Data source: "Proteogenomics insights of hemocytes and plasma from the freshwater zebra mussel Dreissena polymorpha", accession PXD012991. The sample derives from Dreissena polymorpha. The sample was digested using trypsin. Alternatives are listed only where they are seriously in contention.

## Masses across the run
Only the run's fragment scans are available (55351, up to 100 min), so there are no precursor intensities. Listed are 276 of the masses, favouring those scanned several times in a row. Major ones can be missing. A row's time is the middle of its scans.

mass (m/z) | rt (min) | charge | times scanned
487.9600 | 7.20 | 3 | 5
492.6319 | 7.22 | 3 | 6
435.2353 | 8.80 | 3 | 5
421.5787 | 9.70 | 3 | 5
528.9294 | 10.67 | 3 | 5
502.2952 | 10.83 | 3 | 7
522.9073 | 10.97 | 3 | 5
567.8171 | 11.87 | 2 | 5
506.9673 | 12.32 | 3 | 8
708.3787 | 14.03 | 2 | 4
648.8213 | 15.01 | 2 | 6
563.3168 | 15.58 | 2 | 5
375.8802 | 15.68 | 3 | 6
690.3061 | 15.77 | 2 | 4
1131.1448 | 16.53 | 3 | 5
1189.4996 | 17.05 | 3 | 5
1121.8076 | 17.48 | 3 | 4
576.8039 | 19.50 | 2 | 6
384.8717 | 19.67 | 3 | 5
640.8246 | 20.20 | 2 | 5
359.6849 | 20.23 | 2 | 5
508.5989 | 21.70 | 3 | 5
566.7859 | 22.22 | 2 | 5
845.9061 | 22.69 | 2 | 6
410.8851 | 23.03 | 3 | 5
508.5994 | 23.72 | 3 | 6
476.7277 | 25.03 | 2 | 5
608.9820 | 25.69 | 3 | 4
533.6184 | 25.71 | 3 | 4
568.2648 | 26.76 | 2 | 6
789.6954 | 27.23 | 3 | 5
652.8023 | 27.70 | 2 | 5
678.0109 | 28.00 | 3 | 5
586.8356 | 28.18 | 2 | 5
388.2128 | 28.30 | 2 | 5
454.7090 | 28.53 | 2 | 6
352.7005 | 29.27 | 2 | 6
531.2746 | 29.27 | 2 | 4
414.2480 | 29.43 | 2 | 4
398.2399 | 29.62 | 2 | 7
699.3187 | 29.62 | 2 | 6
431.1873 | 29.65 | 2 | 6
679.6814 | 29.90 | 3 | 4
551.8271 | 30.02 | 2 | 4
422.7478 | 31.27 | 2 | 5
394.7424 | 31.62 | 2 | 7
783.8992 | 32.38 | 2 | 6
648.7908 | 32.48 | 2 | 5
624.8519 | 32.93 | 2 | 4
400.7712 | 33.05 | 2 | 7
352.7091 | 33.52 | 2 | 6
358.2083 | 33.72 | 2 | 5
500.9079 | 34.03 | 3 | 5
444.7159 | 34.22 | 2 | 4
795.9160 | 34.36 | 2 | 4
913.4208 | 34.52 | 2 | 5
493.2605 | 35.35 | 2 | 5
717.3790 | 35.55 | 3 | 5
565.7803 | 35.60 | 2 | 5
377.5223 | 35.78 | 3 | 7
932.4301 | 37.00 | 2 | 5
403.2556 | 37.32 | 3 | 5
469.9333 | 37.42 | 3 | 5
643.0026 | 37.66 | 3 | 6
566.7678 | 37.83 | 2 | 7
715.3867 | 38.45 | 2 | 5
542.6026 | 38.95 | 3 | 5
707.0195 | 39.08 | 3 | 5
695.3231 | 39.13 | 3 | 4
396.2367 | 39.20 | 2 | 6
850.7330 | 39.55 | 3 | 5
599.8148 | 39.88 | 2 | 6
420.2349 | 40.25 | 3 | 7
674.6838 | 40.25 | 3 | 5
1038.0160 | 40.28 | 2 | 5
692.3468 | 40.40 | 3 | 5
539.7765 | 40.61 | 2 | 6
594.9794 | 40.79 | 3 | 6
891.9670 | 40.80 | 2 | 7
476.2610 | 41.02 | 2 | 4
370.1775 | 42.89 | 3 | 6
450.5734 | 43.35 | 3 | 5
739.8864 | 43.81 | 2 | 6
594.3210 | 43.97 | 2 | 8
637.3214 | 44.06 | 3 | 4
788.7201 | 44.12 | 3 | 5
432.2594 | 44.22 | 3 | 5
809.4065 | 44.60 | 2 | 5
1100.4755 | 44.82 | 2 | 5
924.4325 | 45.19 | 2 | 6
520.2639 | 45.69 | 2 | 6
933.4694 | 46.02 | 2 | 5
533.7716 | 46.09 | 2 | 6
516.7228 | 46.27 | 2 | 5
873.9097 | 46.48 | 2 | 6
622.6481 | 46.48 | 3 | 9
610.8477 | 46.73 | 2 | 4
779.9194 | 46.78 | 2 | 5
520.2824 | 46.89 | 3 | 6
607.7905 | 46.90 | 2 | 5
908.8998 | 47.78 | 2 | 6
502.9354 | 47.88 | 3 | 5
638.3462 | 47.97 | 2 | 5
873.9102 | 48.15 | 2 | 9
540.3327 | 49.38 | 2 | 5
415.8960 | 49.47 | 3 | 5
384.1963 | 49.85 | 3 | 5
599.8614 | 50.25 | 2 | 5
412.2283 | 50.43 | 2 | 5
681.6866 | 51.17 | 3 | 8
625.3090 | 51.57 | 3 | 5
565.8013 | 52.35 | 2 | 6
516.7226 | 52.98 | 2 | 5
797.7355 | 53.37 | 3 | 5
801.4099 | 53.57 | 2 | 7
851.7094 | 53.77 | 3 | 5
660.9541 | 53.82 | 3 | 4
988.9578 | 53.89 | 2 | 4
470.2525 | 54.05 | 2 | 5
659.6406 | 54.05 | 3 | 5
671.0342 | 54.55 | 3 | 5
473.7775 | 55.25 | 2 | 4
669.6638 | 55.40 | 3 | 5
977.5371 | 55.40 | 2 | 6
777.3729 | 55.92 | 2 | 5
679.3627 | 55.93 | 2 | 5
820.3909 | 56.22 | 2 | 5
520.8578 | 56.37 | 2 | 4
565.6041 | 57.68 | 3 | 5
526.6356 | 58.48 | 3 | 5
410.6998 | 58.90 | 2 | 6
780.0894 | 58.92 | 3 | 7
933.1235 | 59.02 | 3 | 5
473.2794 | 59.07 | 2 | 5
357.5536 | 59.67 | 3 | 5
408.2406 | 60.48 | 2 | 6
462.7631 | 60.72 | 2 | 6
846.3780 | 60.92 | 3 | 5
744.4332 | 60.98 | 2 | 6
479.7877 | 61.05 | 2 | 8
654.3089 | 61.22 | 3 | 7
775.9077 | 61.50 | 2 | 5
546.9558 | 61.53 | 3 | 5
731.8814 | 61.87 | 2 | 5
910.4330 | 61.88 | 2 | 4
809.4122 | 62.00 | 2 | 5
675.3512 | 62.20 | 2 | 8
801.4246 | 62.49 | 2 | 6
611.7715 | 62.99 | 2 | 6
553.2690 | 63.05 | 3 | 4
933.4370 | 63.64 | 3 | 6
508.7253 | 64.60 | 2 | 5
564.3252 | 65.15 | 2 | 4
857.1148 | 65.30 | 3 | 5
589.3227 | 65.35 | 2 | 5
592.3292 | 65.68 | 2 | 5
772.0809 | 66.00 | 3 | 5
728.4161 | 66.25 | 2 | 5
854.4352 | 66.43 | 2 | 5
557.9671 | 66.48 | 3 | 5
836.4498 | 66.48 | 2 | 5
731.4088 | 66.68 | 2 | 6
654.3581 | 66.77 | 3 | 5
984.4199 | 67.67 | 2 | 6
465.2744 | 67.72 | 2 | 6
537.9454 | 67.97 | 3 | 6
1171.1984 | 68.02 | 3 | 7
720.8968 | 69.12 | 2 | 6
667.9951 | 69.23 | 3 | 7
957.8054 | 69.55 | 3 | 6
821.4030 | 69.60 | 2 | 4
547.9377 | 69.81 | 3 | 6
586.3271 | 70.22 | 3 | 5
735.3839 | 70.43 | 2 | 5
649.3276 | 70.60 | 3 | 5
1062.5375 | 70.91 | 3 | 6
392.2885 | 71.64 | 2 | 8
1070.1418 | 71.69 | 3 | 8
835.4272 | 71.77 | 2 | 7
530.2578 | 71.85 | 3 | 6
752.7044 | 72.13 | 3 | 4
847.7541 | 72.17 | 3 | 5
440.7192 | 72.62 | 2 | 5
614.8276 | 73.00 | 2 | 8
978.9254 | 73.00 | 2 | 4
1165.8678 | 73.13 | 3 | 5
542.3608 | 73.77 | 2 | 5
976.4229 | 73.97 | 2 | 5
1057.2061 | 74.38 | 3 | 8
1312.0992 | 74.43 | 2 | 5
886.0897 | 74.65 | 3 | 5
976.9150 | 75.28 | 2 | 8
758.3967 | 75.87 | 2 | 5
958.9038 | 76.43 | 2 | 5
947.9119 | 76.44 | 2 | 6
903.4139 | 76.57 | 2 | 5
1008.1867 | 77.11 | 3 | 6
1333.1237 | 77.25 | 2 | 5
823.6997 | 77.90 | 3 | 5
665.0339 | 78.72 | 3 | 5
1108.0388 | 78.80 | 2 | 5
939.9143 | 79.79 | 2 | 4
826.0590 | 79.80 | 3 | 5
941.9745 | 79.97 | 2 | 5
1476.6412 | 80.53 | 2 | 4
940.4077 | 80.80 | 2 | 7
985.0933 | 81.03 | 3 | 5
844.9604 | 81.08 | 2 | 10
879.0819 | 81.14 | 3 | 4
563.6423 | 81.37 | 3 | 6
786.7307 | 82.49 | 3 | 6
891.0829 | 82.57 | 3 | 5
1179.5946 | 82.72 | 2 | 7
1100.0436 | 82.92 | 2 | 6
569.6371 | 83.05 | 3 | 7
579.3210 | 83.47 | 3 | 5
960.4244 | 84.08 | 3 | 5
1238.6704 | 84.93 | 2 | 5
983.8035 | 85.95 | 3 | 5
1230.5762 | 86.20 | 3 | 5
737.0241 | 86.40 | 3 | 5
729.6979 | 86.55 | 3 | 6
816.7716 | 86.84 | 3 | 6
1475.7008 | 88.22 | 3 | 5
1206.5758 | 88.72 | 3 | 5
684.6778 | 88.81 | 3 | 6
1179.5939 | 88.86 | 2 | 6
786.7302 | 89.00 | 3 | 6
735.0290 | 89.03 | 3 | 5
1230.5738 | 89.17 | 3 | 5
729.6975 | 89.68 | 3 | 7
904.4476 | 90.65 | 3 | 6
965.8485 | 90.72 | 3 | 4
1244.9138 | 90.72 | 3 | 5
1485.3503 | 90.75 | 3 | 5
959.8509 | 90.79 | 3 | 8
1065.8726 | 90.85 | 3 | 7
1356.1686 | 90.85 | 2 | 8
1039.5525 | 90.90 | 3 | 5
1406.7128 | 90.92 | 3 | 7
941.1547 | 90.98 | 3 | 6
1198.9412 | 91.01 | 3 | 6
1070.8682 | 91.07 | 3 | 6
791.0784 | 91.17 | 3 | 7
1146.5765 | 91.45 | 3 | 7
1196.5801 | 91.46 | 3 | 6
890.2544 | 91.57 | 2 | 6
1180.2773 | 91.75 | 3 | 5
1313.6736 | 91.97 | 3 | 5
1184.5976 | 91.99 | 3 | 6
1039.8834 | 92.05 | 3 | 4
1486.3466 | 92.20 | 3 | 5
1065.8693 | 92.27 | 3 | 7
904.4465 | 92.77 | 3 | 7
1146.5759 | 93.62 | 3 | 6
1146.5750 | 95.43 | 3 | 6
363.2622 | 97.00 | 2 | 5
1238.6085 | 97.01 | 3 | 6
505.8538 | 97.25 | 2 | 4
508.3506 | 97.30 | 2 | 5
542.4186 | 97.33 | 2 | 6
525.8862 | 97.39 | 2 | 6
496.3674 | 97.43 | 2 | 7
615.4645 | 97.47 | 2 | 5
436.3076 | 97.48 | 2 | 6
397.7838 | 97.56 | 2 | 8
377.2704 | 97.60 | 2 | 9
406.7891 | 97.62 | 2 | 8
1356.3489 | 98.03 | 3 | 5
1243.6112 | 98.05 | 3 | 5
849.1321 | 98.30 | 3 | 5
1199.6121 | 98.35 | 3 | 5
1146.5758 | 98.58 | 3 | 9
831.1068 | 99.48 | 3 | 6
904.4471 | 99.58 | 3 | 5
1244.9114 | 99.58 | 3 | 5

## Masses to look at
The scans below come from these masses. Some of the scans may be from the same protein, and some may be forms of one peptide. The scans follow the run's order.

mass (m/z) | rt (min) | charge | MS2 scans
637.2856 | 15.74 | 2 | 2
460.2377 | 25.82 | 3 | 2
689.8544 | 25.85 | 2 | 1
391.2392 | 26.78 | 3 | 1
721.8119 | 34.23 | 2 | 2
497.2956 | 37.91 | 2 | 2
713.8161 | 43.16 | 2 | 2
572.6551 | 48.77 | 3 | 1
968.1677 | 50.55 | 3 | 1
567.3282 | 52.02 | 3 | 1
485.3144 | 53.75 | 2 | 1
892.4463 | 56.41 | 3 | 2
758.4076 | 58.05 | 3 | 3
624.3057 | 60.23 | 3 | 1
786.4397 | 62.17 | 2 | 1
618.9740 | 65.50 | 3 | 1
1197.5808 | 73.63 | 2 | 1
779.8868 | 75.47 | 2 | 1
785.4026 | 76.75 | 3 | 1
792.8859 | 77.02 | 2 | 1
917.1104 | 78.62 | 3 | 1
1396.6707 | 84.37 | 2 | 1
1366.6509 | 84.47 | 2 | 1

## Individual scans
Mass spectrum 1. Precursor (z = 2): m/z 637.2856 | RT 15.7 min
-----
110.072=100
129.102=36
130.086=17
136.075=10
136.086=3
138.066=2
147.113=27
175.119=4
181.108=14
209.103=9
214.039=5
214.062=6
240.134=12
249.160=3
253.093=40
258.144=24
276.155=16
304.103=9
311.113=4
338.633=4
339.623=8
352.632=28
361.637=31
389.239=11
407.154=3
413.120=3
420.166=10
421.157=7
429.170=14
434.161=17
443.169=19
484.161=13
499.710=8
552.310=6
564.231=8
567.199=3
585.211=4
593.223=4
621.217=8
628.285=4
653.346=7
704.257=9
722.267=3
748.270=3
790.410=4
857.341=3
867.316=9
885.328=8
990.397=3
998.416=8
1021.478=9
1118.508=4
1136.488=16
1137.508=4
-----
Sequences that fit: {"HDC[Carbamidomethyl]AHTYLEK": "99%"}
Source protein: Ras GTPase-activating-like protein IQGAP1 (DPMN_106592, A0A9D4K591)
Annotation: y1+ (147.11); y2+ (276.16); y3+ (389.24); y5+ (653.35); y6+ (790.41); y8+ (1021.48); b2+ (253.09); b3+ (413.12); b4+ (484.16); b5+ (621.22); b5++ (311.11); b6+ (722.27); b6++ (361.64); b7+ (885.33); b7++ (443.17); b8+ (998.42); b8++ (499.71); b9++ (564.23); y1-H2O+ (129.10); y1-NH3+ (130.09); y2-H2O+ (258.14); b6-H2O+ (704.26); b6-H2O++ (352.63); b7-H2O+ (867.32); b7-H2O++ (434.16); a5+ (593.22); p-H2O++ (628.29); AH-CO internal (181.11); AH internal (209.10); immonium H (110.07); immonium Y (136.08)

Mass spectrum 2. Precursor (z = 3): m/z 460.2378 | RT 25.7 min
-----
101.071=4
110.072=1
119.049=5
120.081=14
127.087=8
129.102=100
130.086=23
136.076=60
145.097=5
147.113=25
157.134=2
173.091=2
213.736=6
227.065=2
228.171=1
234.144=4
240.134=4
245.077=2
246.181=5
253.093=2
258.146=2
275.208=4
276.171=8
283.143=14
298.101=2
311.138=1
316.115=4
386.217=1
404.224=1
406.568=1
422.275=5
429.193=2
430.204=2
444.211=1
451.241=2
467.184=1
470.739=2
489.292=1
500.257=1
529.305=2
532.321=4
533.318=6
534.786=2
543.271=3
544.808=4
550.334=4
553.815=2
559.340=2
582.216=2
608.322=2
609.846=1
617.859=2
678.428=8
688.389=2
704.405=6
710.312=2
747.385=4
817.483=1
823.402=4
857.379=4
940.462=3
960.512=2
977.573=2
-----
Sequences that fit: {"YFKDHEAEIVK": "99%"}
Source protein: Ras GTPase-activating-like protein IQGAP1 (DPMN_106592, A0A9D4K591)
Annotation: y1+ (147.11); y2+ (246.18); y5+ (559.34); y6+ (688.39); y8+ (940.46); y8++ (470.74); y9++ (534.79); y10++ (608.32); b2+ (311.14); y1-H2O+ (129.10); y1-NH3+ (130.09); y2-H2O+ (228.17); y7-H2O++ (404.22); a2+ (283.14); HEAE internal (467.18); immonium H (110.07); immonium F (120.08); immonium Y (136.08)

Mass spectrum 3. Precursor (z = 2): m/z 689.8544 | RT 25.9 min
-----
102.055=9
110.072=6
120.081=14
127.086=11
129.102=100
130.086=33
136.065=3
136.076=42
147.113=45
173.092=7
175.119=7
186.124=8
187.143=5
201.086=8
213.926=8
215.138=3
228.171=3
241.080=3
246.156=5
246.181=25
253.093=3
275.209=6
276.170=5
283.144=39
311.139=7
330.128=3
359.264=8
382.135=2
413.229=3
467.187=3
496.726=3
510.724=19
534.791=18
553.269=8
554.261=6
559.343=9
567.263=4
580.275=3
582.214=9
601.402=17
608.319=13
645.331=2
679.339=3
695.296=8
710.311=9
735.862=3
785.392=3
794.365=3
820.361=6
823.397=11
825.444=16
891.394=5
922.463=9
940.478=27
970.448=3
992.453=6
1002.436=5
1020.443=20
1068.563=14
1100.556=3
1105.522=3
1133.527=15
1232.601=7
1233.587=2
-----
Same neutral mass as scan 2, at another charge and at about the same time. The peaks in common include scan 2's b2+, y1+, y2+, y5+, y8+, y9++ and y10++.
Sequences that fit: {"YFKDHEAEIVK": "99%"}
Source protein: Ras GTPase-activating-like protein IQGAP1 (DPMN_106592, A0A9D4K591)
Annotation: y1+ (147.11); y2+ (246.18); y3+ (359.26); y5+ (559.34); y7+ (825.44); y7++ (413.23); y8+ (940.48); y9+ (1068.56); y9++ (534.79); y10++ (608.32); b2+ (311.14); b4+ (554.26); b6+ (820.36); b7+ (891.39); b8+ (1020.44); b8++ (510.72); b9+ (1133.53); b9++ (567.26); b10+ (1232.60); y1-H2O+ (129.10); y1-NH3+ (130.09); y2-H2O+ (228.17); y8-H2O+ (922.46); b8-H2O+ (1002.44); a2+ (283.14); EA-CO internal (173.09); EA internal (201.09); DH internal (253.09); FK internal (276.17); EAE internal (330.13); DHE internal (382.14); HEAE internal (467.19); immonium E (102.06); immonium H (110.07); immonium F (120.08); immonium Y (136.08)

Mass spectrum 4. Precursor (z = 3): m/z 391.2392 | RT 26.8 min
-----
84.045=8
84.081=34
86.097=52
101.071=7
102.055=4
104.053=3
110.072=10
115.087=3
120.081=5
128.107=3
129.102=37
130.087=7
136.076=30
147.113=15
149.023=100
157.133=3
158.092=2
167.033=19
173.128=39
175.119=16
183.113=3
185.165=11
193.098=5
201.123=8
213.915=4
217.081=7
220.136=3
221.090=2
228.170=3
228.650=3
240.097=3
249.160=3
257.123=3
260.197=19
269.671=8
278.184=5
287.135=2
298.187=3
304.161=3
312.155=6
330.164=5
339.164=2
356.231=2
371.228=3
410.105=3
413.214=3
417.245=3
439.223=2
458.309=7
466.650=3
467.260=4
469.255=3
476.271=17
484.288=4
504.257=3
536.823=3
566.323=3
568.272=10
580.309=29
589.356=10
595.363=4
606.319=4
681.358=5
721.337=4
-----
Sequences that fit: {"VKQQVISEIK": "99%"}
Source protein: Ras GTPase-activating-like protein IQGAP1 (DPMN_106592, A0A9D4K591)
Annotation: y1+ (147.11); y2+ (260.20); y4+ (476.27); y5+ (589.36); y9++ (536.82); b2+ (228.17); b3+ (356.23); b4+ (484.29); y1-H2O+ (129.10); y1-NH3+ (130.09); y3-H2O+ (371.23); b4-NH3+ (467.26); ISE-H2O internal (312.16); ISE internal (330.16); immonium E-H2O (84.05); immonium K-NH3 (84.08); immonium L/I (86.10); immonium Q (101.07); immonium E (102.06)

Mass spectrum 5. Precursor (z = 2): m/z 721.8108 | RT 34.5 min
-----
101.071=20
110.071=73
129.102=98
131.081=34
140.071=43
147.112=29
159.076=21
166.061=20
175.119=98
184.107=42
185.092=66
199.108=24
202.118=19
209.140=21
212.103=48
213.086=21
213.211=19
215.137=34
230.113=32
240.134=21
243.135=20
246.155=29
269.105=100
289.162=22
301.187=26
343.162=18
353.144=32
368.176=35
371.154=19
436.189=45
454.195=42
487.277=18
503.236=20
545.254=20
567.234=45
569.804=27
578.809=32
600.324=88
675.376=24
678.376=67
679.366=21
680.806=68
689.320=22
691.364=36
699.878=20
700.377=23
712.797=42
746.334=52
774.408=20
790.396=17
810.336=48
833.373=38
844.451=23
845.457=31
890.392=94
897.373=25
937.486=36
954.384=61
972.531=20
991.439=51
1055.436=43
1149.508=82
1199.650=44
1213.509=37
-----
Sequences that fit: {"QTGTTGSGWMM[Oxidation]NR": "75%", "QTGTTGSGWM[Oxidation]MNR": "25%"}
The site of the modification is ambiguous.
Source protein: Ras GTPase-activating-like protein IQGAP1 (DPMN_106592, A0A9D4K591)
Annotation (best match): y1+ (175.12); y2+ (289.16); y4+ (567.23); y6+ (810.34); y7+ (897.37); y8+ (954.38); y9+ (1055.44); y11+ (1213.51); b2+ (230.11); y4-CH4SO+ (503.24); y5-CH4SO+ (689.32); y6-CH4SO+ (746.33); y7-CH4SO+ (833.37); y8-CH4SO+ (890.39); y9-CH4SO+ (991.44); y11-CH4SO+ (1149.51); b2-H2O+ (212.10); b2-NH3+ (213.09); b4-NH3+ (371.15); a1+ (101.07); a2+ (202.12); p-H2O++ (712.80)

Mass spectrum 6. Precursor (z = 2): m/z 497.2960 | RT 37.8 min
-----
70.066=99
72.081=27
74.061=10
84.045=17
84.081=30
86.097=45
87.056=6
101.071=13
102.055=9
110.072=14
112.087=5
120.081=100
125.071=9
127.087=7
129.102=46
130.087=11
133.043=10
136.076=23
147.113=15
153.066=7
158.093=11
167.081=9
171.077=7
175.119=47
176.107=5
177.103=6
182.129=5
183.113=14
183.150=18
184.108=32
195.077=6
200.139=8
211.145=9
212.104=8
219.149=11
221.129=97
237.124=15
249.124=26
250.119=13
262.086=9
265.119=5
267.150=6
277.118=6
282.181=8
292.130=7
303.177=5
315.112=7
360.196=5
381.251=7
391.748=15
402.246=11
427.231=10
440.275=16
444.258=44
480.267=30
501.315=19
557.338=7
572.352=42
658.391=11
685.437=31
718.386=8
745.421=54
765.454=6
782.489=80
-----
Sequences that fit: {"NPPLAVVQR": "99%"}
Source protein: Ras GTPase-activating-like protein IQGAP1 (DPMN_106592, A0A9D4K591)
Annotation: y1+ (175.12); y2+ (303.18); y3+ (402.25); y4+ (501.32); y5+ (572.35); y6+ (685.44); y7+ (782.49); y7++ (391.75); y8++ (440.28); b2+ (212.10); y1-NH3+ (158.09); b2-NH3+ (195.08); b3-NH3+ (292.13); a1+ (87.06); a2+ (184.11); PLA internal (282.18); PLAV internal (381.25); immonium P (70.07); immonium V (72.08); immonium Q-NH3 (84.05); immonium L/I (86.10); immonium Q (101.07); immonium R-NH3 (112.09)

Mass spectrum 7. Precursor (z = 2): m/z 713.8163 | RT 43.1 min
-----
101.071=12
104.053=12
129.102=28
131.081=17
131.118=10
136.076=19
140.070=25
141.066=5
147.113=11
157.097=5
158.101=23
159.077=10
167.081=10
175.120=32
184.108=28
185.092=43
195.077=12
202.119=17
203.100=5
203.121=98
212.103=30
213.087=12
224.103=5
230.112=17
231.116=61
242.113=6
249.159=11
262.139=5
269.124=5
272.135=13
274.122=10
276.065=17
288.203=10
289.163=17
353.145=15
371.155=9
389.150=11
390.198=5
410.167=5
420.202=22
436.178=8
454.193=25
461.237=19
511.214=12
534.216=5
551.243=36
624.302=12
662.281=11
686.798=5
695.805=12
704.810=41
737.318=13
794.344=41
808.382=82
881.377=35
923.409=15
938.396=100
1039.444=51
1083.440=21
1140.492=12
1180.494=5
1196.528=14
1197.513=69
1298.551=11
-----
Sequences that fit: {"QTGTTGSGWMMNR": "99%"}
Source protein: Ras GTPase-activating-like protein IQGAP1 (DPMN_106592, A0A9D4K591)
Annotation: y1+ (175.12); y2+ (289.16); y3+ (420.20); y4+ (551.24); y5+ (737.32); y6+ (794.34); y7+ (881.38); y8+ (938.40); y9+ (1039.44); y10+ (1140.49); y11+ (1197.51); y12+ (1298.55); b2+ (230.11); y2-NH3+ (272.14); y4-NH3+ (534.22); y9-H2O++ (511.21); y11-NH3+ (1180.49); b2-H2O+ (212.10); b2-NH3+ (213.09); b3-H2O+ (269.12); b4-NH3+ (371.16); a1+ (101.07); a2+ (202.12); p-H2O++ (704.81); TG-CO internal (131.08); TG-H2O internal (141.07); TG internal (159.08); immonium M (104.05)

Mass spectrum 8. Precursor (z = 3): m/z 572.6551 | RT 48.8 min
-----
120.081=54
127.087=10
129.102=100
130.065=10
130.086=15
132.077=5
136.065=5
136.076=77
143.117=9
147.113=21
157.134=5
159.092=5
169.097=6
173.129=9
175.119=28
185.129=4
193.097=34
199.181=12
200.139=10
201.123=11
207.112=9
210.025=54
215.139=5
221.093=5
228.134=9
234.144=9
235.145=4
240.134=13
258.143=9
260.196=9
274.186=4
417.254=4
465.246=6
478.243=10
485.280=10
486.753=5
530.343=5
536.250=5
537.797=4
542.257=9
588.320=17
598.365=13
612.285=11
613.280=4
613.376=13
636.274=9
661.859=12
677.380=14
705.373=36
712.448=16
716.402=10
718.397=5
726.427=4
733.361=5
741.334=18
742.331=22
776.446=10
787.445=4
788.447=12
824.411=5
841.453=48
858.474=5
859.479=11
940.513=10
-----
Sequences that fit: {"NRITLQDVVM[Oxidation]LNRK": "99%"}
Source protein: Ras GTPase-activating-like protein IQGAP1 (DPMN_106592, A0A9D4K591)
Annotation: y1+ (147.11); y3+ (417.25); y4+ (530.34); y5+ (677.38); y6+ (776.45); b4+ (485.28); b5+ (598.37); b6+ (726.43); b7+ (841.45); b8+ (940.51); y1-H2O+ (129.10); y1-NH3+ (130.09); y5-CH4SO+ (613.38); y6-CH4SO+ (712.45); y7-NH3+ (858.47); b4-H2O++ (234.14); b7-NH3+ (824.41)

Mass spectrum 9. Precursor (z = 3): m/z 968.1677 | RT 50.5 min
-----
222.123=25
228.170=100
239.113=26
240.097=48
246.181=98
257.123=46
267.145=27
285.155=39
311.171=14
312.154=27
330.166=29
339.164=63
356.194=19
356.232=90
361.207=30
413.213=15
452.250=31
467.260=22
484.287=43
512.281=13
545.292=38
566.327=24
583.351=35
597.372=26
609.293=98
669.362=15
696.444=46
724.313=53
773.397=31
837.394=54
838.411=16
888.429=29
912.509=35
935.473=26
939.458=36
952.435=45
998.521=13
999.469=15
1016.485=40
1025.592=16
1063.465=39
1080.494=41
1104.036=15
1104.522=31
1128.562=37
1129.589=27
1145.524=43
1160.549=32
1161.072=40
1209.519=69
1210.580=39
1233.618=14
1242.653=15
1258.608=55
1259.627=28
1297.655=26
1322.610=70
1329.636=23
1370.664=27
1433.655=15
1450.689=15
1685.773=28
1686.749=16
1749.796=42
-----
Compared with scan 4, this peptide measures about 1730.79 Da heavier. The peaks in common include that scan's b2+, b3+ and b4+.
Sequences that fit: {"VKQQVISEIKGNQQLEQDLDTM[Oxidation]DVK": "99%"}
Source protein: Ras GTPase-activating-like protein IQGAP1 (DPMN_106592, A0A9D4K591)
Annotation: y2+ (246.18); y3+ (361.21); y5+ (609.29); y6+ (724.31); y7+ (837.39); y8+ (952.44); y9+ (1080.49); y10+ (1209.52); y11+ (1322.61); y12+ (1450.69); y15+ (1749.80); y16++ (939.46); y19++ (1104.04); y20++ (1160.55); b2+ (228.17); b3+ (356.23); b4+ (484.29); b5+ (583.35); b6+ (696.44); b8+ (912.51); b9+ (1025.59); y5-CH4SO+ (545.29); y7-CH4SO+ (773.40); y8-CH4SO+ (888.43); y9-CH4SO+ (1016.49); y9-NH3+ (1063.47); y10-CH4SO+ (1145.52); y11-CH4SO+ (1258.61); y12-NH3+ (1433.66); y20-CH4SO++ (1128.56); y23-NH3++ (1329.64); b4-NH3+ (467.26); b5-NH3+ (566.33); QQ internal (257.12); ISE-H2O internal (312.15); ISE internal (330.17); QQV internal (356.19)

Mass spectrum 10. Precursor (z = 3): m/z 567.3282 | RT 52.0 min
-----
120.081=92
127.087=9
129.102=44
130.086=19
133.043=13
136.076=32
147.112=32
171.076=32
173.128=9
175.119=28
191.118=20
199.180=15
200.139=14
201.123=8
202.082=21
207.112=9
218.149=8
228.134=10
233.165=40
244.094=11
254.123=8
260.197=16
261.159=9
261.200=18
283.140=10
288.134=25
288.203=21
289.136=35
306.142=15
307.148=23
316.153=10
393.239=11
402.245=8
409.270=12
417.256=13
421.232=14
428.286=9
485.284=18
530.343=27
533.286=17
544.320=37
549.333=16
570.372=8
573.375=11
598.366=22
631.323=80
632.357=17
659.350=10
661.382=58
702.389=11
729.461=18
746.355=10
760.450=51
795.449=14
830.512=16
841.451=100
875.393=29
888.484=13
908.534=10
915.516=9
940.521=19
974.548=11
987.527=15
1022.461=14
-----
Against scan 8, the neutral mass is about 15.98 Da lighter. The peaks in common include scan 8's b4+, b5+, b7+, b8+, y1+, y3+ and y4+. Shifted by that mass: scan 8's y6+ to 760.45.
Sequences that fit: {"NRITLQDVVMLNRK": "99%"}
Source protein: Ras GTPase-activating-like protein IQGAP1 (DPMN_106592, A0A9D4K591)
Annotation: y1+ (147.11); y3+ (417.26); y4+ (530.34); y5+ (661.38); y6+ (760.45); y8+ (974.55); b4+ (485.28); b5+ (598.37); b7+ (841.45); b7++ (421.23); b8+ (940.52); y1-H2O+ (129.10); y1-NH3+ (130.09); b2-NH3+ (254.12); a5+ (570.37)

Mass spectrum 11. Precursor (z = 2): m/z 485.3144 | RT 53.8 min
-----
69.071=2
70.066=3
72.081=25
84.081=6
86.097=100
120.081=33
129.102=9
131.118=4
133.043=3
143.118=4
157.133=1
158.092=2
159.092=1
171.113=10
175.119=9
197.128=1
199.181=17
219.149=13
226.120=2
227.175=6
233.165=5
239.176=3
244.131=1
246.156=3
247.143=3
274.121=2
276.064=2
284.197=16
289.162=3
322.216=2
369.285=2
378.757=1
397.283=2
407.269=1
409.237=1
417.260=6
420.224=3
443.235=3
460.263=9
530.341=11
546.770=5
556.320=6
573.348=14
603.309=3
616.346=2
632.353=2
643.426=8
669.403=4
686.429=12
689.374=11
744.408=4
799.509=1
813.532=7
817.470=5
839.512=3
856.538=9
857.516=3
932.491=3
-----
Sequences that fit: {"IGLLIK[Carbamyl]NR": "90%"}
Source protein: Ras GTPase-activating-like protein IQGAP1 (DPMN_106592, A0A9D4K591)
Annotation: y1+ (175.12); y2+ (289.16); y3+ (460.26); y4+ (573.35); y5+ (686.43); y6+ (799.51); y7+ (856.54); b2+ (171.11); b3+ (284.20); b4+ (397.28); y1-NH3+ (158.09); y3-NH3+ (443.24); y4-NH3+ (556.32); y5-NH3+ (669.40); y7-NH3+ (839.51); a2+ (143.12); a4+ (369.29); LL-CO internal (199.18); LL internal (227.18); immonium L/I (86.10)

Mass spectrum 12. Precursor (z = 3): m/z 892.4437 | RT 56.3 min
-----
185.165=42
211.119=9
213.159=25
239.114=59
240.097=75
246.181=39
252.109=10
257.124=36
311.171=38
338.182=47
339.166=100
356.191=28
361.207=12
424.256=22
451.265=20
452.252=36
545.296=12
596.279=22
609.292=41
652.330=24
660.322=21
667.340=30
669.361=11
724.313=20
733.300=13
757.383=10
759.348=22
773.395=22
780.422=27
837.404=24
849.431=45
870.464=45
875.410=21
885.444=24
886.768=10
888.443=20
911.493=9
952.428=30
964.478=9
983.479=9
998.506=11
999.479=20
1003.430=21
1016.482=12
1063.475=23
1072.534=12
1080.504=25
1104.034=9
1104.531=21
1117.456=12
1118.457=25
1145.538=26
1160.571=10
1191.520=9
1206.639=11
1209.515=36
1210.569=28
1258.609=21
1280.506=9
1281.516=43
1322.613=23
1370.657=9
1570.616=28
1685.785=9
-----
Relative to scan 9, this peptide measures about 227.17 Da lighter. Shared peaks include scan 9's y5+, y6+, y7+, y8+, y10+, y11+, y19++ and y20++.
Sequences that fit: {"QQVISEIKGNQQLEQDLDTM[Oxidation]DVK": "99%"}
Source protein: Ras GTPase-activating-like protein IQGAP1 (DPMN_106592, A0A9D4K591)
Annotation: y2+ (246.18); y3+ (361.21); y5+ (609.29); y6+ (724.31); y7+ (837.40); y8+ (952.43); y10+ (1209.52); y11+ (1322.61); y15++ (875.41); y19++ (1104.03); y20++ (1160.57); b2+ (257.12); b3+ (356.19); y5-CH4SO+ (545.30); y6-CH4SO+ (660.32); y10-CH4SO+ (1145.54); y10-H2O+ (1191.52); y11-CH4SO+ (1258.61); b2-H2O+ (239.11); b2-NH3+ (240.10); b3-H2O+ (338.18); b3-NH3+ (339.17); b4-H2O+ (451.27); b4-NH3+ (452.25); b6-H2O+ (667.34); b7-H2O+ (780.42); p-NH3+++ (886.77); VI-CO internal (185.17); VI internal (213.16); y19++ M+1 (1104.53)

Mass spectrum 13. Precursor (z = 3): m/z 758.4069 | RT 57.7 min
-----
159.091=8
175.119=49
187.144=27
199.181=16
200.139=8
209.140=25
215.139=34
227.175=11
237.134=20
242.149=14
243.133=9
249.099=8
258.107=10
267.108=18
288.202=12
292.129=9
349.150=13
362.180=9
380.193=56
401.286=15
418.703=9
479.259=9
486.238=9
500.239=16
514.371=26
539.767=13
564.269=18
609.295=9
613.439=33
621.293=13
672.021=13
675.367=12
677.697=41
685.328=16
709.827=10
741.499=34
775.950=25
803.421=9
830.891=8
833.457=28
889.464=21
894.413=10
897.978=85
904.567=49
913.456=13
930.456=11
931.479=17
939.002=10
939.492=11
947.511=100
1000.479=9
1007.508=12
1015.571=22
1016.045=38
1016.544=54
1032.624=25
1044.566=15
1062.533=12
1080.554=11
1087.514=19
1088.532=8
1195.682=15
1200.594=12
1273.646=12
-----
Sequences that fit: {"LEHVEDRQAYQYQVLLIR": "99%"}
Source protein: Ras GTPase-activating-like protein IQGAP1 (DPMN_106592, A0A9D4K591)
Annotation: y1+ (175.12); y2+ (288.20); y3+ (401.29); y4+ (514.37); y5+ (613.44); y6+ (741.50); y7+ (904.57); y8+ (1032.62); y9+ (1195.68); y12++ (775.95); y13++ (833.46); y14++ (897.98); y15++ (947.51); y16++ (1016.05); y16+++ (677.70); y17++ (1080.55); b2+ (243.13); b3+ (380.19); b4+ (479.26); b9++ (539.77); b10++ (621.29); b11++ (685.33); b13++ (830.89); y14-NH3++ (889.46); y15-NH3++ (939.00); b3-H2O+ (362.18); a2+ (215.14); LL-CO internal (199.18); HV-CO internal (209.14); LL internal (227.18); HV internal (237.13); EH-H2O internal (249.10); EH internal (267.11); YQ internal (292.13); y16++ M+1 (1016.54)

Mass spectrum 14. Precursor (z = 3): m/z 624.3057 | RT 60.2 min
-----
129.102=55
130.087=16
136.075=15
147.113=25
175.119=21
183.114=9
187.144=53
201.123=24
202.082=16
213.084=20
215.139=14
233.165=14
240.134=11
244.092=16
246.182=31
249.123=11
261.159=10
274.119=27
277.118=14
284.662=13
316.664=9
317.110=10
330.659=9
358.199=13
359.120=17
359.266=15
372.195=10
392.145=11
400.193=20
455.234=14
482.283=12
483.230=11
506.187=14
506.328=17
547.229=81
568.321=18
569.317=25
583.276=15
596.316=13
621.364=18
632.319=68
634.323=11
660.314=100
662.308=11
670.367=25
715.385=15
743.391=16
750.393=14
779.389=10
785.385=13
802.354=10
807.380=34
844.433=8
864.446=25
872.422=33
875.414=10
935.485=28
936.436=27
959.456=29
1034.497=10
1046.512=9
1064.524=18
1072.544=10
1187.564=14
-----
Sequences that fit: {"NREM[Oxidation]LFEANEDFIVK": "99%"}
Source protein: Ras GTPase-activating-like protein IQGAP1 (DPMN_106592, A0A9D4K591)
Annotation: y1+ (147.11); y2+ (246.18); y3+ (359.27); y4+ (506.33); y5+ (621.36); y7+ (864.45); y8+ (935.49); y9+ (1064.52); b3+ (400.19); b4+ (547.23); b4++ (274.12); b5+ (660.31); b5++ (330.66); b6+ (807.38); b7+ (936.44); y1-H2O+ (129.10); y1-NH3+ (130.09); y9-H2O+ (1046.51); b4-CH4SO+ (483.23); b5-CH4SO+ (596.32); b7-CH4SO+ (872.42); a3+ (372.20); a5+ (632.32); a6+ (779.39); NED internal (359.12); EDF internal (392.15); NEDF internal (506.19)

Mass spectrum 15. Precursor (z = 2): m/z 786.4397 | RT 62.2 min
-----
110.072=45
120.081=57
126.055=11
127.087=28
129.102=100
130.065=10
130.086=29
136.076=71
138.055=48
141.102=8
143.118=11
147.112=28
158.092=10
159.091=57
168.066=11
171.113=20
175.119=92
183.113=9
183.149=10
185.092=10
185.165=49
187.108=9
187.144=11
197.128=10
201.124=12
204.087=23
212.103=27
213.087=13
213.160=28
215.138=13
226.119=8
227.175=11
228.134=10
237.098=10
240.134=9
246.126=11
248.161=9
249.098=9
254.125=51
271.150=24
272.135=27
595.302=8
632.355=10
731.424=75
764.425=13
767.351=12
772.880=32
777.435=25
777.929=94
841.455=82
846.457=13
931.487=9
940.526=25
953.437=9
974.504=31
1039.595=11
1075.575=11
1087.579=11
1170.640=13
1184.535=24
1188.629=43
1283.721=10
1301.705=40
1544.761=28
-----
Against scan 10, the neutral mass is about 128.10 Da lighter. Recurring here: scan 10's b7+ and b8+. Moved by the same mass: scan 10's y6+ to 632.36 (y5+ here), y8+ to 846.46 (y7+ here).
Sequences that fit: {"NRITLQDVVMLNR": "99%"}
Source protein: Ras GTPase-activating-like protein IQGAP1 (DPMN_106592, A0A9D4K591)
Annotation: y1+ (175.12); y5+ (632.36); y6+ (731.42); y7+ (846.46); y8+ (974.50); y9+ (1087.58); y10+ (1188.63); y11+ (1301.71); b2+ (271.15); b7+ (841.46); b8+ (940.53); b9+ (1039.60); b10+ (1170.64); b11+ (1283.72); y1-NH3+ (158.09); y2-NH3+ (272.14); b2-NH3+ (254.13); p-H2O++ (777.44); p-NH3++ (777.93); IT-CO internal (187.14); IT-H2O internal (197.13); IT internal (215.14); LN internal (228.13)

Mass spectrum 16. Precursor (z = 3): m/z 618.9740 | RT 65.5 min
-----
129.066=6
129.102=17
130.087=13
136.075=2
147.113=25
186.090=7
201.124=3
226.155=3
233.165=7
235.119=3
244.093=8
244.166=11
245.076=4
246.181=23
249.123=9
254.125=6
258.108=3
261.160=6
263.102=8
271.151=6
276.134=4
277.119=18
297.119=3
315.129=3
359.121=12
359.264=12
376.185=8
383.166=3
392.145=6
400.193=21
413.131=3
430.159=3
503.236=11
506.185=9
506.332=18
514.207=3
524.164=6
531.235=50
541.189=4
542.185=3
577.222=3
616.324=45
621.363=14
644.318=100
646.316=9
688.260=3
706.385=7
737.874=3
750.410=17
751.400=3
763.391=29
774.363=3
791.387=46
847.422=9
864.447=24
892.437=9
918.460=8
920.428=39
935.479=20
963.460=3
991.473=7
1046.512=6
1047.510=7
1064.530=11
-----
Against scan 14, the neutral mass is about 16.00 Da lighter. Recurring here: scan 14's y1+, y2+, y3+, y4+, y5+, y7+, y8+ and y9+. Shifted by that mass: that scan's b4+ to 531.24, b5+ to 644.32, b6+ to 791.39, b7+ to 920.43.
Sequences that fit: {"NREMLFEANEDFIVK": "99%"}
Source protein: Ras GTPase-activating-like protein IQGAP1 (DPMN_106592, A0A9D4K591)
Annotation: y1+ (147.11); y2+ (246.18); y3+ (359.26); y4+ (506.33); y5+ (621.36); y6+ (750.41); y7+ (864.45); y8+ (935.48); y9+ (1064.53); b2+ (271.15); b3+ (400.19); b4+ (531.24); b5+ (644.32); b6+ (791.39); b7+ (920.43); b8+ (991.47); y1-H2O+ (129.10); y1-NH3+ (130.09); y7-NH3+ (847.42); y8-NH3+ (918.46); y9-H2O+ (1046.51); y9-NH3+ (1047.51); b2-NH3+ (254.13); b3-NH3+ (383.17); b4-NH3+ (514.21); b6-NH3+ (774.36); a4+ (503.24); a5+ (616.32); a6+ (763.39); a7+ (892.44); LF-CO internal (233.17); NE internal (244.09); ED internal (245.08); FE-CO internal (249.12); LF internal (261.16); DF internal (263.10); FE internal (277.12); EAN-H2O internal (297.12); EAN internal (315.13); NED internal (359.12); DFI internal (376.19); EDF internal (392.15); ANED internal (430.16); NEDF internal (506.19)

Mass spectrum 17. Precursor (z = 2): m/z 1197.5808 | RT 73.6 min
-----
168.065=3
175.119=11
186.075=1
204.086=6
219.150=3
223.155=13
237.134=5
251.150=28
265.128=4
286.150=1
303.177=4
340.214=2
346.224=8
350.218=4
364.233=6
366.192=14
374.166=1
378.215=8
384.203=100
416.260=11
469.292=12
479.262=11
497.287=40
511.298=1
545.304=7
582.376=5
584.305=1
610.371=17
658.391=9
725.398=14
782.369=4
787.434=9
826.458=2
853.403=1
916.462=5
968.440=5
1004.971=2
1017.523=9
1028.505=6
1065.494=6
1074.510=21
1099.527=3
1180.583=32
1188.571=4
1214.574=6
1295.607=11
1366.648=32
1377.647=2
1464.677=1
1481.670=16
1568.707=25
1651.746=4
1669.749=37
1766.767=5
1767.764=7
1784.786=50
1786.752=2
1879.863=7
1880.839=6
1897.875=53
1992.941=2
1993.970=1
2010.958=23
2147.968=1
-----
Sequences that fit: {"FVHLLDTSDADYTEELELQR": "99%"}
Source protein: Ras GTPase-activating-like protein IQGAP1 (DPMN_106592, A0A9D4K591)
Annotation: y1+ (175.12); y2+ (303.18); y3+ (416.26); y4+ (545.30); y5+ (658.39); y6+ (787.43); y7+ (916.46); y8+ (1017.52); y9+ (1180.58); y10+ (1295.61); y11+ (1366.65); y12+ (1481.67); y13+ (1568.71); y14+ (1669.75); y15+ (1784.79); y16+ (1897.88); y17+ (2010.96); y18++ (1074.51); b3+ (384.20); b4+ (497.29); b5+ (610.37); b6+ (725.40); b7+ (826.46); b9+ (1028.51); b10+ (1099.53); b11+ (1214.57); b12+ (1377.65); y2-NH3+ (286.15); y14-H2O+ (1651.75); y15-H2O+ (1766.77); y15-NH3+ (1767.76); y16-H2O+ (1879.86); y16-NH3+ (1880.84); y17-H2O+ (1992.94); y18-H2O++ (1065.49); b3-H2O+ (366.19); a2+ (219.15); a4+ (469.29); a5+ (582.38); p-H2O++ (1188.57); HL-CO internal (223.16); VH internal (237.13); HL internal (251.15); VHL internal (350.22); HLL internal (364.23); HLLD internal (479.26)

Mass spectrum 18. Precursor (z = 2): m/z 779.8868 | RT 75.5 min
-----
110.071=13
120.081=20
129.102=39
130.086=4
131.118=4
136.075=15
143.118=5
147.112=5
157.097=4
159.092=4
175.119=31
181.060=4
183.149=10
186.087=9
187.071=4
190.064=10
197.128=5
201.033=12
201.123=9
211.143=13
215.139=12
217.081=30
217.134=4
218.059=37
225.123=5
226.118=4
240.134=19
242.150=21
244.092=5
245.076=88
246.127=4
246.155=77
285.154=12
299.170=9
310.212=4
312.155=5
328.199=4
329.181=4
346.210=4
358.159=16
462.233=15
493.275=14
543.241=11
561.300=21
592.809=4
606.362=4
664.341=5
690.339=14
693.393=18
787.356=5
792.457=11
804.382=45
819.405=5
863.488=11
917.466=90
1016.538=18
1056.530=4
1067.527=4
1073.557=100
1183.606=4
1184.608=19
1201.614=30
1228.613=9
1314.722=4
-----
Sequences that fit: {"DEIQGVLNEVTDAR": "99%"}
Source protein: Ras GTPase-activating-like protein IQGAP1 (DPMN_106592, A0A9D4K591)
Annotation: y1+ (175.12); y2+ (246.16); y4+ (462.23); y5+ (561.30); y6+ (690.34); y7+ (804.38); y8+ (917.47); y9+ (1016.54); y10+ (1073.56); y11+ (1201.61); b2+ (245.08); b3+ (358.16); b5+ (543.24); y7-NH3+ (787.36); y10-NH3+ (1056.53); y11-H2O+ (1183.61); a2+ (217.08); GV-CO internal (129.10); GV internal (157.10); QG internal (186.09); DA internal (187.07); VT internal (201.12); IQ internal (242.15); NE internal (244.09); QGV internal (285.15); IQG internal (299.17)

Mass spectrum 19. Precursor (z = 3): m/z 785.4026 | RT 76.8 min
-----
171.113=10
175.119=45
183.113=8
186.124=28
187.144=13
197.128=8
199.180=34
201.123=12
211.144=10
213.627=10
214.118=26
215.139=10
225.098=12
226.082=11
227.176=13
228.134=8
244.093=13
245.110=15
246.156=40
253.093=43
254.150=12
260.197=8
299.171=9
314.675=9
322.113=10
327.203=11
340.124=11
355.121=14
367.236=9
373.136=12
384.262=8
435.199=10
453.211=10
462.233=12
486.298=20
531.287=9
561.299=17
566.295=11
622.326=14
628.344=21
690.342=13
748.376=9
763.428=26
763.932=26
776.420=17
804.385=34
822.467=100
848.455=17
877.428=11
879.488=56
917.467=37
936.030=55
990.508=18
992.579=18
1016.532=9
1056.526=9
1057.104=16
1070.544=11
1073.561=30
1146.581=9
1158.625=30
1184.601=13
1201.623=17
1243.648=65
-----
Sequences that fit: {"DHSLLTKDEIQGVLNEVTDAR at M+1": "98%"}
Source protein: Ras GTPase-activating-like protein IQGAP1 (DPMN_106592, A0A9D4K591)
Annotation: y1+ (175.12); y2+ (246.16); y4+ (462.23); y5+ (561.30); y6+ (690.34); y7+ (804.39); y8+ (917.47); y9+ (1016.53); y10+ (1073.56); y11+ (1201.62); b2+ (253.09); b3+ (340.12); b4+ (453.21); b5+ (566.30); y10-NH3+ (1056.53); y11-NH3+ (1184.60); b3-H2O+ (322.11); b4-H2O+ (435.20); a2+ (225.10); IQG internal (299.17); VLN internal (327.20)

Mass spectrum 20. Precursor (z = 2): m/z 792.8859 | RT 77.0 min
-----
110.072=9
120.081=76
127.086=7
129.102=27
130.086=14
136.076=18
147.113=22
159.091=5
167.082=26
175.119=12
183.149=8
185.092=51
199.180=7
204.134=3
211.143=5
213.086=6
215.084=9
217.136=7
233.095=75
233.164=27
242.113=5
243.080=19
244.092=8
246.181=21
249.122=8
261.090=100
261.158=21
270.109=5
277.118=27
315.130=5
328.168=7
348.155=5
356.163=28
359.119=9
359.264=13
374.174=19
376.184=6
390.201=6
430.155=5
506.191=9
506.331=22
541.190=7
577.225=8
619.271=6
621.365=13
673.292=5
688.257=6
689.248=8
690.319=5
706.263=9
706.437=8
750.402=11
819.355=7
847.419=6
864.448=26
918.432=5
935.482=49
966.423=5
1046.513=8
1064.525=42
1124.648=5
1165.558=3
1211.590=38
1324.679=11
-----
Against scan 16, the neutral mass is about 270.14 Da lighter. Shared peaks include scan 16's y2+, y3+, y4+, y5+, y6+, y7+, y8+ and y9+. Moved by the same mass: that scan's b4+ to 261.09 (b2+ here), b5+ to 374.17 (b3+ here).
Sequences that fit: {"EMLFEANEDFIVK": "99%"}
Source protein: Ras GTPase-activating-like protein IQGAP1 (DPMN_106592, A0A9D4K591)
Annotation: y1+ (147.11); y2+ (246.18); y3+ (359.26); y4+ (506.33); y5+ (621.37); y6+ (750.40); y7+ (864.45); y8+ (935.48); y9+ (1064.53); y10+ (1211.59); y11+ (1324.68); b2+ (261.09); b3+ (374.17); y1-H2O+ (129.10); y1-NH3+ (130.09); y7-NH3+ (847.42); y9-H2O+ (1046.51); b2-H2O+ (243.08); b3-H2O+ (356.16); a2+ (233.10); LF-CO internal (233.16); NE internal (244.09); FE-CO internal (249.12); LF internal (261.16); FE internal (277.12); EAN internal (315.13); FEA internal (348.16); NED internal (359.12); DFI internal (376.18); LFE internal (390.20); ANED internal (430.16); NEDF internal (506.19); immonium F (120.08)

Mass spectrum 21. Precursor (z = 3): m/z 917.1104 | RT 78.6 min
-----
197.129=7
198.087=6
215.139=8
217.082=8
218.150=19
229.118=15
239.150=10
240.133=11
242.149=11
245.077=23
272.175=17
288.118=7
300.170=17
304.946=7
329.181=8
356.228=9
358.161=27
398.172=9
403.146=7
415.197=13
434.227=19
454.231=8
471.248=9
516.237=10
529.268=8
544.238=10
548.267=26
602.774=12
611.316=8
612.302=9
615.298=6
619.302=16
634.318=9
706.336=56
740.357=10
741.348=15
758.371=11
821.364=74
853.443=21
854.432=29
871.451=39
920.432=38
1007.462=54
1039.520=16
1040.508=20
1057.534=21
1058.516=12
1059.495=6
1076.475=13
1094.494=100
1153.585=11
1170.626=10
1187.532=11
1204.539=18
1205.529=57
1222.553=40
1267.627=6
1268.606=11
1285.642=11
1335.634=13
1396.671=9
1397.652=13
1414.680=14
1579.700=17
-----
Sequences that fit: {"QKVDSAELWLDEIQSSVDSANSEAK": "99%"}
Source protein: Ras GTPase-activating-like protein IQGAP1 (DPMN_106592, A0A9D4K591)
Annotation: y2+ (218.15); y4+ (434.23); y5+ (548.27); y6+ (619.30); y7+ (706.34); y8+ (821.36); y9+ (920.43); y10+ (1007.46); y11+ (1094.49); y12+ (1222.55); y13+ (1335.63); y15+ (1579.70); b3+ (356.23); b7+ (758.37); b8+ (871.45); b9+ (1057.53); b9++ (529.27); b10+ (1170.63); b11+ (1285.64); b12+ (1414.68); y3-H2O+ (329.18); y11-H2O+ (1076.48); y12-H2O+ (1204.54); y12-NH3+ (1205.53); y12-H2O++ (602.77); b2-H2O+ (239.15); b2-NH3+ (240.13); b4-NH3+ (454.23); b6-H2O+ (611.32); b6-NH3+ (612.30); b7-H2O+ (740.36); b7-NH3+ (741.35); b8-H2O+ (853.44); b8-NH3+ (854.43); b9-H2O+ (1039.52); b9-NH3+ (1040.51); b10-NH3+ (1153.59); b11-H2O+ (1267.63); b11-NH3+ (1268.61); b11-H2O++ (634.32); b12-H2O+ (1396.67); b12-NH3+ (1397.65); SE internal (217.08); LD internal (229.12); IQ internal (242.15); DE internal (245.08); LW-CO internal (272.18); SAE internal (288.12); LW internal (300.17); LDE internal (358.16); DSAE internal (403.15); WLD internal (415.20); WLDE internal (544.24)

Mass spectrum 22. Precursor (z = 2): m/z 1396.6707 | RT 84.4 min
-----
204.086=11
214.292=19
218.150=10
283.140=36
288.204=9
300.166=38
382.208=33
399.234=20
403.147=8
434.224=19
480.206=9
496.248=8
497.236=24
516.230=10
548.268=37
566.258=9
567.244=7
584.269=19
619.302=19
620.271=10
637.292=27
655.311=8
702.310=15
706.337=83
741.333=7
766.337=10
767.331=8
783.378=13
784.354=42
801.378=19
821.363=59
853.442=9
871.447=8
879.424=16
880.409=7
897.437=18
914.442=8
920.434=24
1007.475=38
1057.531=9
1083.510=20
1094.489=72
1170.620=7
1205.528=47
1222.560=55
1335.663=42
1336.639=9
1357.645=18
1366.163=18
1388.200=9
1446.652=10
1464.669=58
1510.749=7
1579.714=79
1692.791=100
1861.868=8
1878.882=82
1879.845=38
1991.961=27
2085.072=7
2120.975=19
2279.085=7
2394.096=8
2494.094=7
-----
Relative to scan 21, this peptide measures about 43.02 Da heavier. Shared peaks include that scan's y7+, y8+, y9+, y10+, y11+, y12+, y13+ and y15+. Shifted by that mass: that scan's b7+ to 801.38.
Sequences that fit: {"QK[Carbamyl]VDSAELWLDEIQSSVDSANSEAK": "90%"}
Source protein: Ras GTPase-activating-like protein IQGAP1 (DPMN_106592, A0A9D4K591)
Annotation: y2+ (218.15); y4+ (434.22); y5+ (548.27); y6+ (619.30); y7+ (706.34); y8+ (821.36); y9+ (920.43); y10+ (1007.48); y11+ (1094.49); y12+ (1222.56); y13+ (1335.66); y14+ (1464.67); y15+ (1579.71); y16+ (1692.79); y17+ (1878.88); y18+ (1991.96); y19+ (2120.98); y21+ (2279.09); y22+ (2394.10); b2+ (300.17); b3+ (399.23); b7+ (801.38); b8+ (914.44); y12-NH3+ (1205.53); y14-H2O+ (1446.65); y17-NH3+ (1861.87); b2-NH3+ (283.14); b3-NH3+ (382.21); b4-H2O+ (496.25); b4-NH3+ (497.24); b5-NH3+ (584.27); b6-NH3+ (655.31); b7-H2O+ (783.38); b7-NH3+ (784.35); b8-NH3+ (897.44); b9-NH3+ (1083.51); DSAE internal (403.15)

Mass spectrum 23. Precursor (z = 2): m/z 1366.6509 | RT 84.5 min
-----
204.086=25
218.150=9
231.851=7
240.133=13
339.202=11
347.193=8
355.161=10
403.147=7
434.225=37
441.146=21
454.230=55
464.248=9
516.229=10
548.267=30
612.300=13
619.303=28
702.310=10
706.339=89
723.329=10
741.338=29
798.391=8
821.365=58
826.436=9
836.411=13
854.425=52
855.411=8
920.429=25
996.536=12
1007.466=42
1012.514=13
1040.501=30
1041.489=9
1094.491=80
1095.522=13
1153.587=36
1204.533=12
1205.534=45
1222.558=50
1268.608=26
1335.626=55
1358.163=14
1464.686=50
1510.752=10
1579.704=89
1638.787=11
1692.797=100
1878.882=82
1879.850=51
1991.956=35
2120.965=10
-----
Compared with scan 21, the neutral mass is about 17.02 Da lighter. The peaks in common include scan 21's y7+, y8+, y9+, y10+, y11+, y12+, y13+ and y15+. Moved by the same mass: scan 21's b3+ to 339.20, b7+ to 741.34, b8+ to 854.43, b9+ to 1040.50, b10+ to 1153.59.
Sequences that fit: {"[Gln->pyro-Glu]-QKVDSAELWLDEIQSSVDSANSEAK": "99%"}
Source protein: Ras GTPase-activating-like protein IQGAP1 (DPMN_106592, A0A9D4K591)
Annotation: y2+ (218.15); y3+ (347.19); y4+ (434.23); y5+ (548.27); y6+ (619.30); y7+ (706.34); y8+ (821.37); y9+ (920.43); y10+ (1007.47); y11+ (1094.49); y12+ (1222.56); y13+ (1335.63); y14+ (1464.69); y15+ (1579.70); y16+ (1692.80); y17+ (1878.88); y18+ (1991.96); y19+ (2120.97); b2+ (240.13); b3+ (339.20); b4+ (454.23); b6+ (612.30); b7+ (741.34); b8+ (854.43); b9+ (1040.50); b10+ (1153.59); b11+ (1268.61); b13+ (1510.75); b14+ (1638.79); y12-H2O+ (1204.53); y12-NH3+ (1205.53); b7-H2O+ (723.33); b8-H2O+ (836.41); a8+ (826.44); a9+ (1012.51); DSAE internal (403.15)

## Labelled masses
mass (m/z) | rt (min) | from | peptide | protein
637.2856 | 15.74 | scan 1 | HDC[Carbamidomethyl]AHTYLEK | Ras GTPase-activating-like protein IQGAP1 (A0A9D4K591)
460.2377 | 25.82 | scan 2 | YFKDHEAEIVK | Ras GTPase-activating-like protein IQGAP1 (A0A9D4K591)
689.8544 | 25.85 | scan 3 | YFKDHEAEIVK | Ras GTPase-activating-like protein IQGAP1 (A0A9D4K591)
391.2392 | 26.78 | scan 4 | VKQQVISEIK | Ras GTPase-activating-like protein IQGAP1 (A0A9D4K591)
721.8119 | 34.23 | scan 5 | QTGTTGSGWMM[Oxidation]NR (site uncertain) | Ras GTPase-activating-like protein IQGAP1 (A0A9D4K591)
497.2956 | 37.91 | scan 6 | NPPLAVVQR | Ras GTPase-activating-like protein IQGAP1 (A0A9D4K591)
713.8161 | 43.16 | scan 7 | QTGTTGSGWMMNR | Ras GTPase-activating-like protein IQGAP1 (A0A9D4K591)
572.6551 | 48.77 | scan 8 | NRITLQDVVM[Oxidation]LNRK | Ras GTPase-activating-like protein IQGAP1 (A0A9D4K591)
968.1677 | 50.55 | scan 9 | VKQQVISEIKGNQQLEQDLDTM[Oxidation]DVK | Ras GTPase-activating-like protein IQGAP1 (A0A9D4K591)
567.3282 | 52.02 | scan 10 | NRITLQDVVMLNRK | Ras GTPase-activating-like protein IQGAP1 (A0A9D4K591)
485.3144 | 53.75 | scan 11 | IGLLIK[Carbamyl]NR | Ras GTPase-activating-like protein IQGAP1 (A0A9D4K591)
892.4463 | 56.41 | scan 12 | QQVISEIKGNQQLEQDLDTM[Oxidation]DVK | Ras GTPase-activating-like protein IQGAP1 (A0A9D4K591)
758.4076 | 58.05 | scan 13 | LEHVEDRQAYQYQVLLIR | Ras GTPase-activating-like protein IQGAP1 (A0A9D4K591)
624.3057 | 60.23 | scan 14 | NREM[Oxidation]LFEANEDFIVK | Ras GTPase-activating-like protein IQGAP1 (A0A9D4K591)
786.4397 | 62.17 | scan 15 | NRITLQDVVMLNR | Ras GTPase-activating-like protein IQGAP1 (A0A9D4K591)
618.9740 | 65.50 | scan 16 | NREMLFEANEDFIVK | Ras GTPase-activating-like protein IQGAP1 (A0A9D4K591)
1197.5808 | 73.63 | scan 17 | FVHLLDTSDADYTEELELQR | Ras GTPase-activating-like protein IQGAP1 (A0A9D4K591)
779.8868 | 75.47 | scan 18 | DEIQGVLNEVTDAR | Ras GTPase-activating-like protein IQGAP1 (A0A9D4K591)
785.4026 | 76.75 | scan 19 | DHSLLTKDEIQGVLNEVTDAR at M+1 | Ras GTPase-activating-like protein IQGAP1 (A0A9D4K591)
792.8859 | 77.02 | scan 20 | EMLFEANEDFIVK | Ras GTPase-activating-like protein IQGAP1 (A0A9D4K591)
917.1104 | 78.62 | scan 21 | QKVDSAELWLDEIQSSVDSANSEAK | Ras GTPase-activating-like protein IQGAP1 (A0A9D4K591)
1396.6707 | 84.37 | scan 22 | QK[Carbamyl]VDSAELWLDEIQSSVDSANSEAK | Ras GTPase-activating-like protein IQGAP1 (A0A9D4K591)
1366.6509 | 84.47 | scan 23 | [Gln->pyro-Glu]-QKVDSAELWLDEIQSSVDSANSEAK | Ras GTPase-activating-like protein IQGAP1 (A0A9D4K591)

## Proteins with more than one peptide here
- Scans 1, 2, 3, 4, 5, 6, 7, 8, 9, 10, 11, 12, 13, 14, 15, 16, 17, 18, 19, 20, 21, 22 and 23: 17 peptides of Ras GTPase-activating-like protein IQGAP1 (DPMN_106592, A0A9D4K591). These scans cover residues 690-707, 716-740, 780-789, 799-811, 838-873, 953-963 and 985-1058 of its 1609 residues.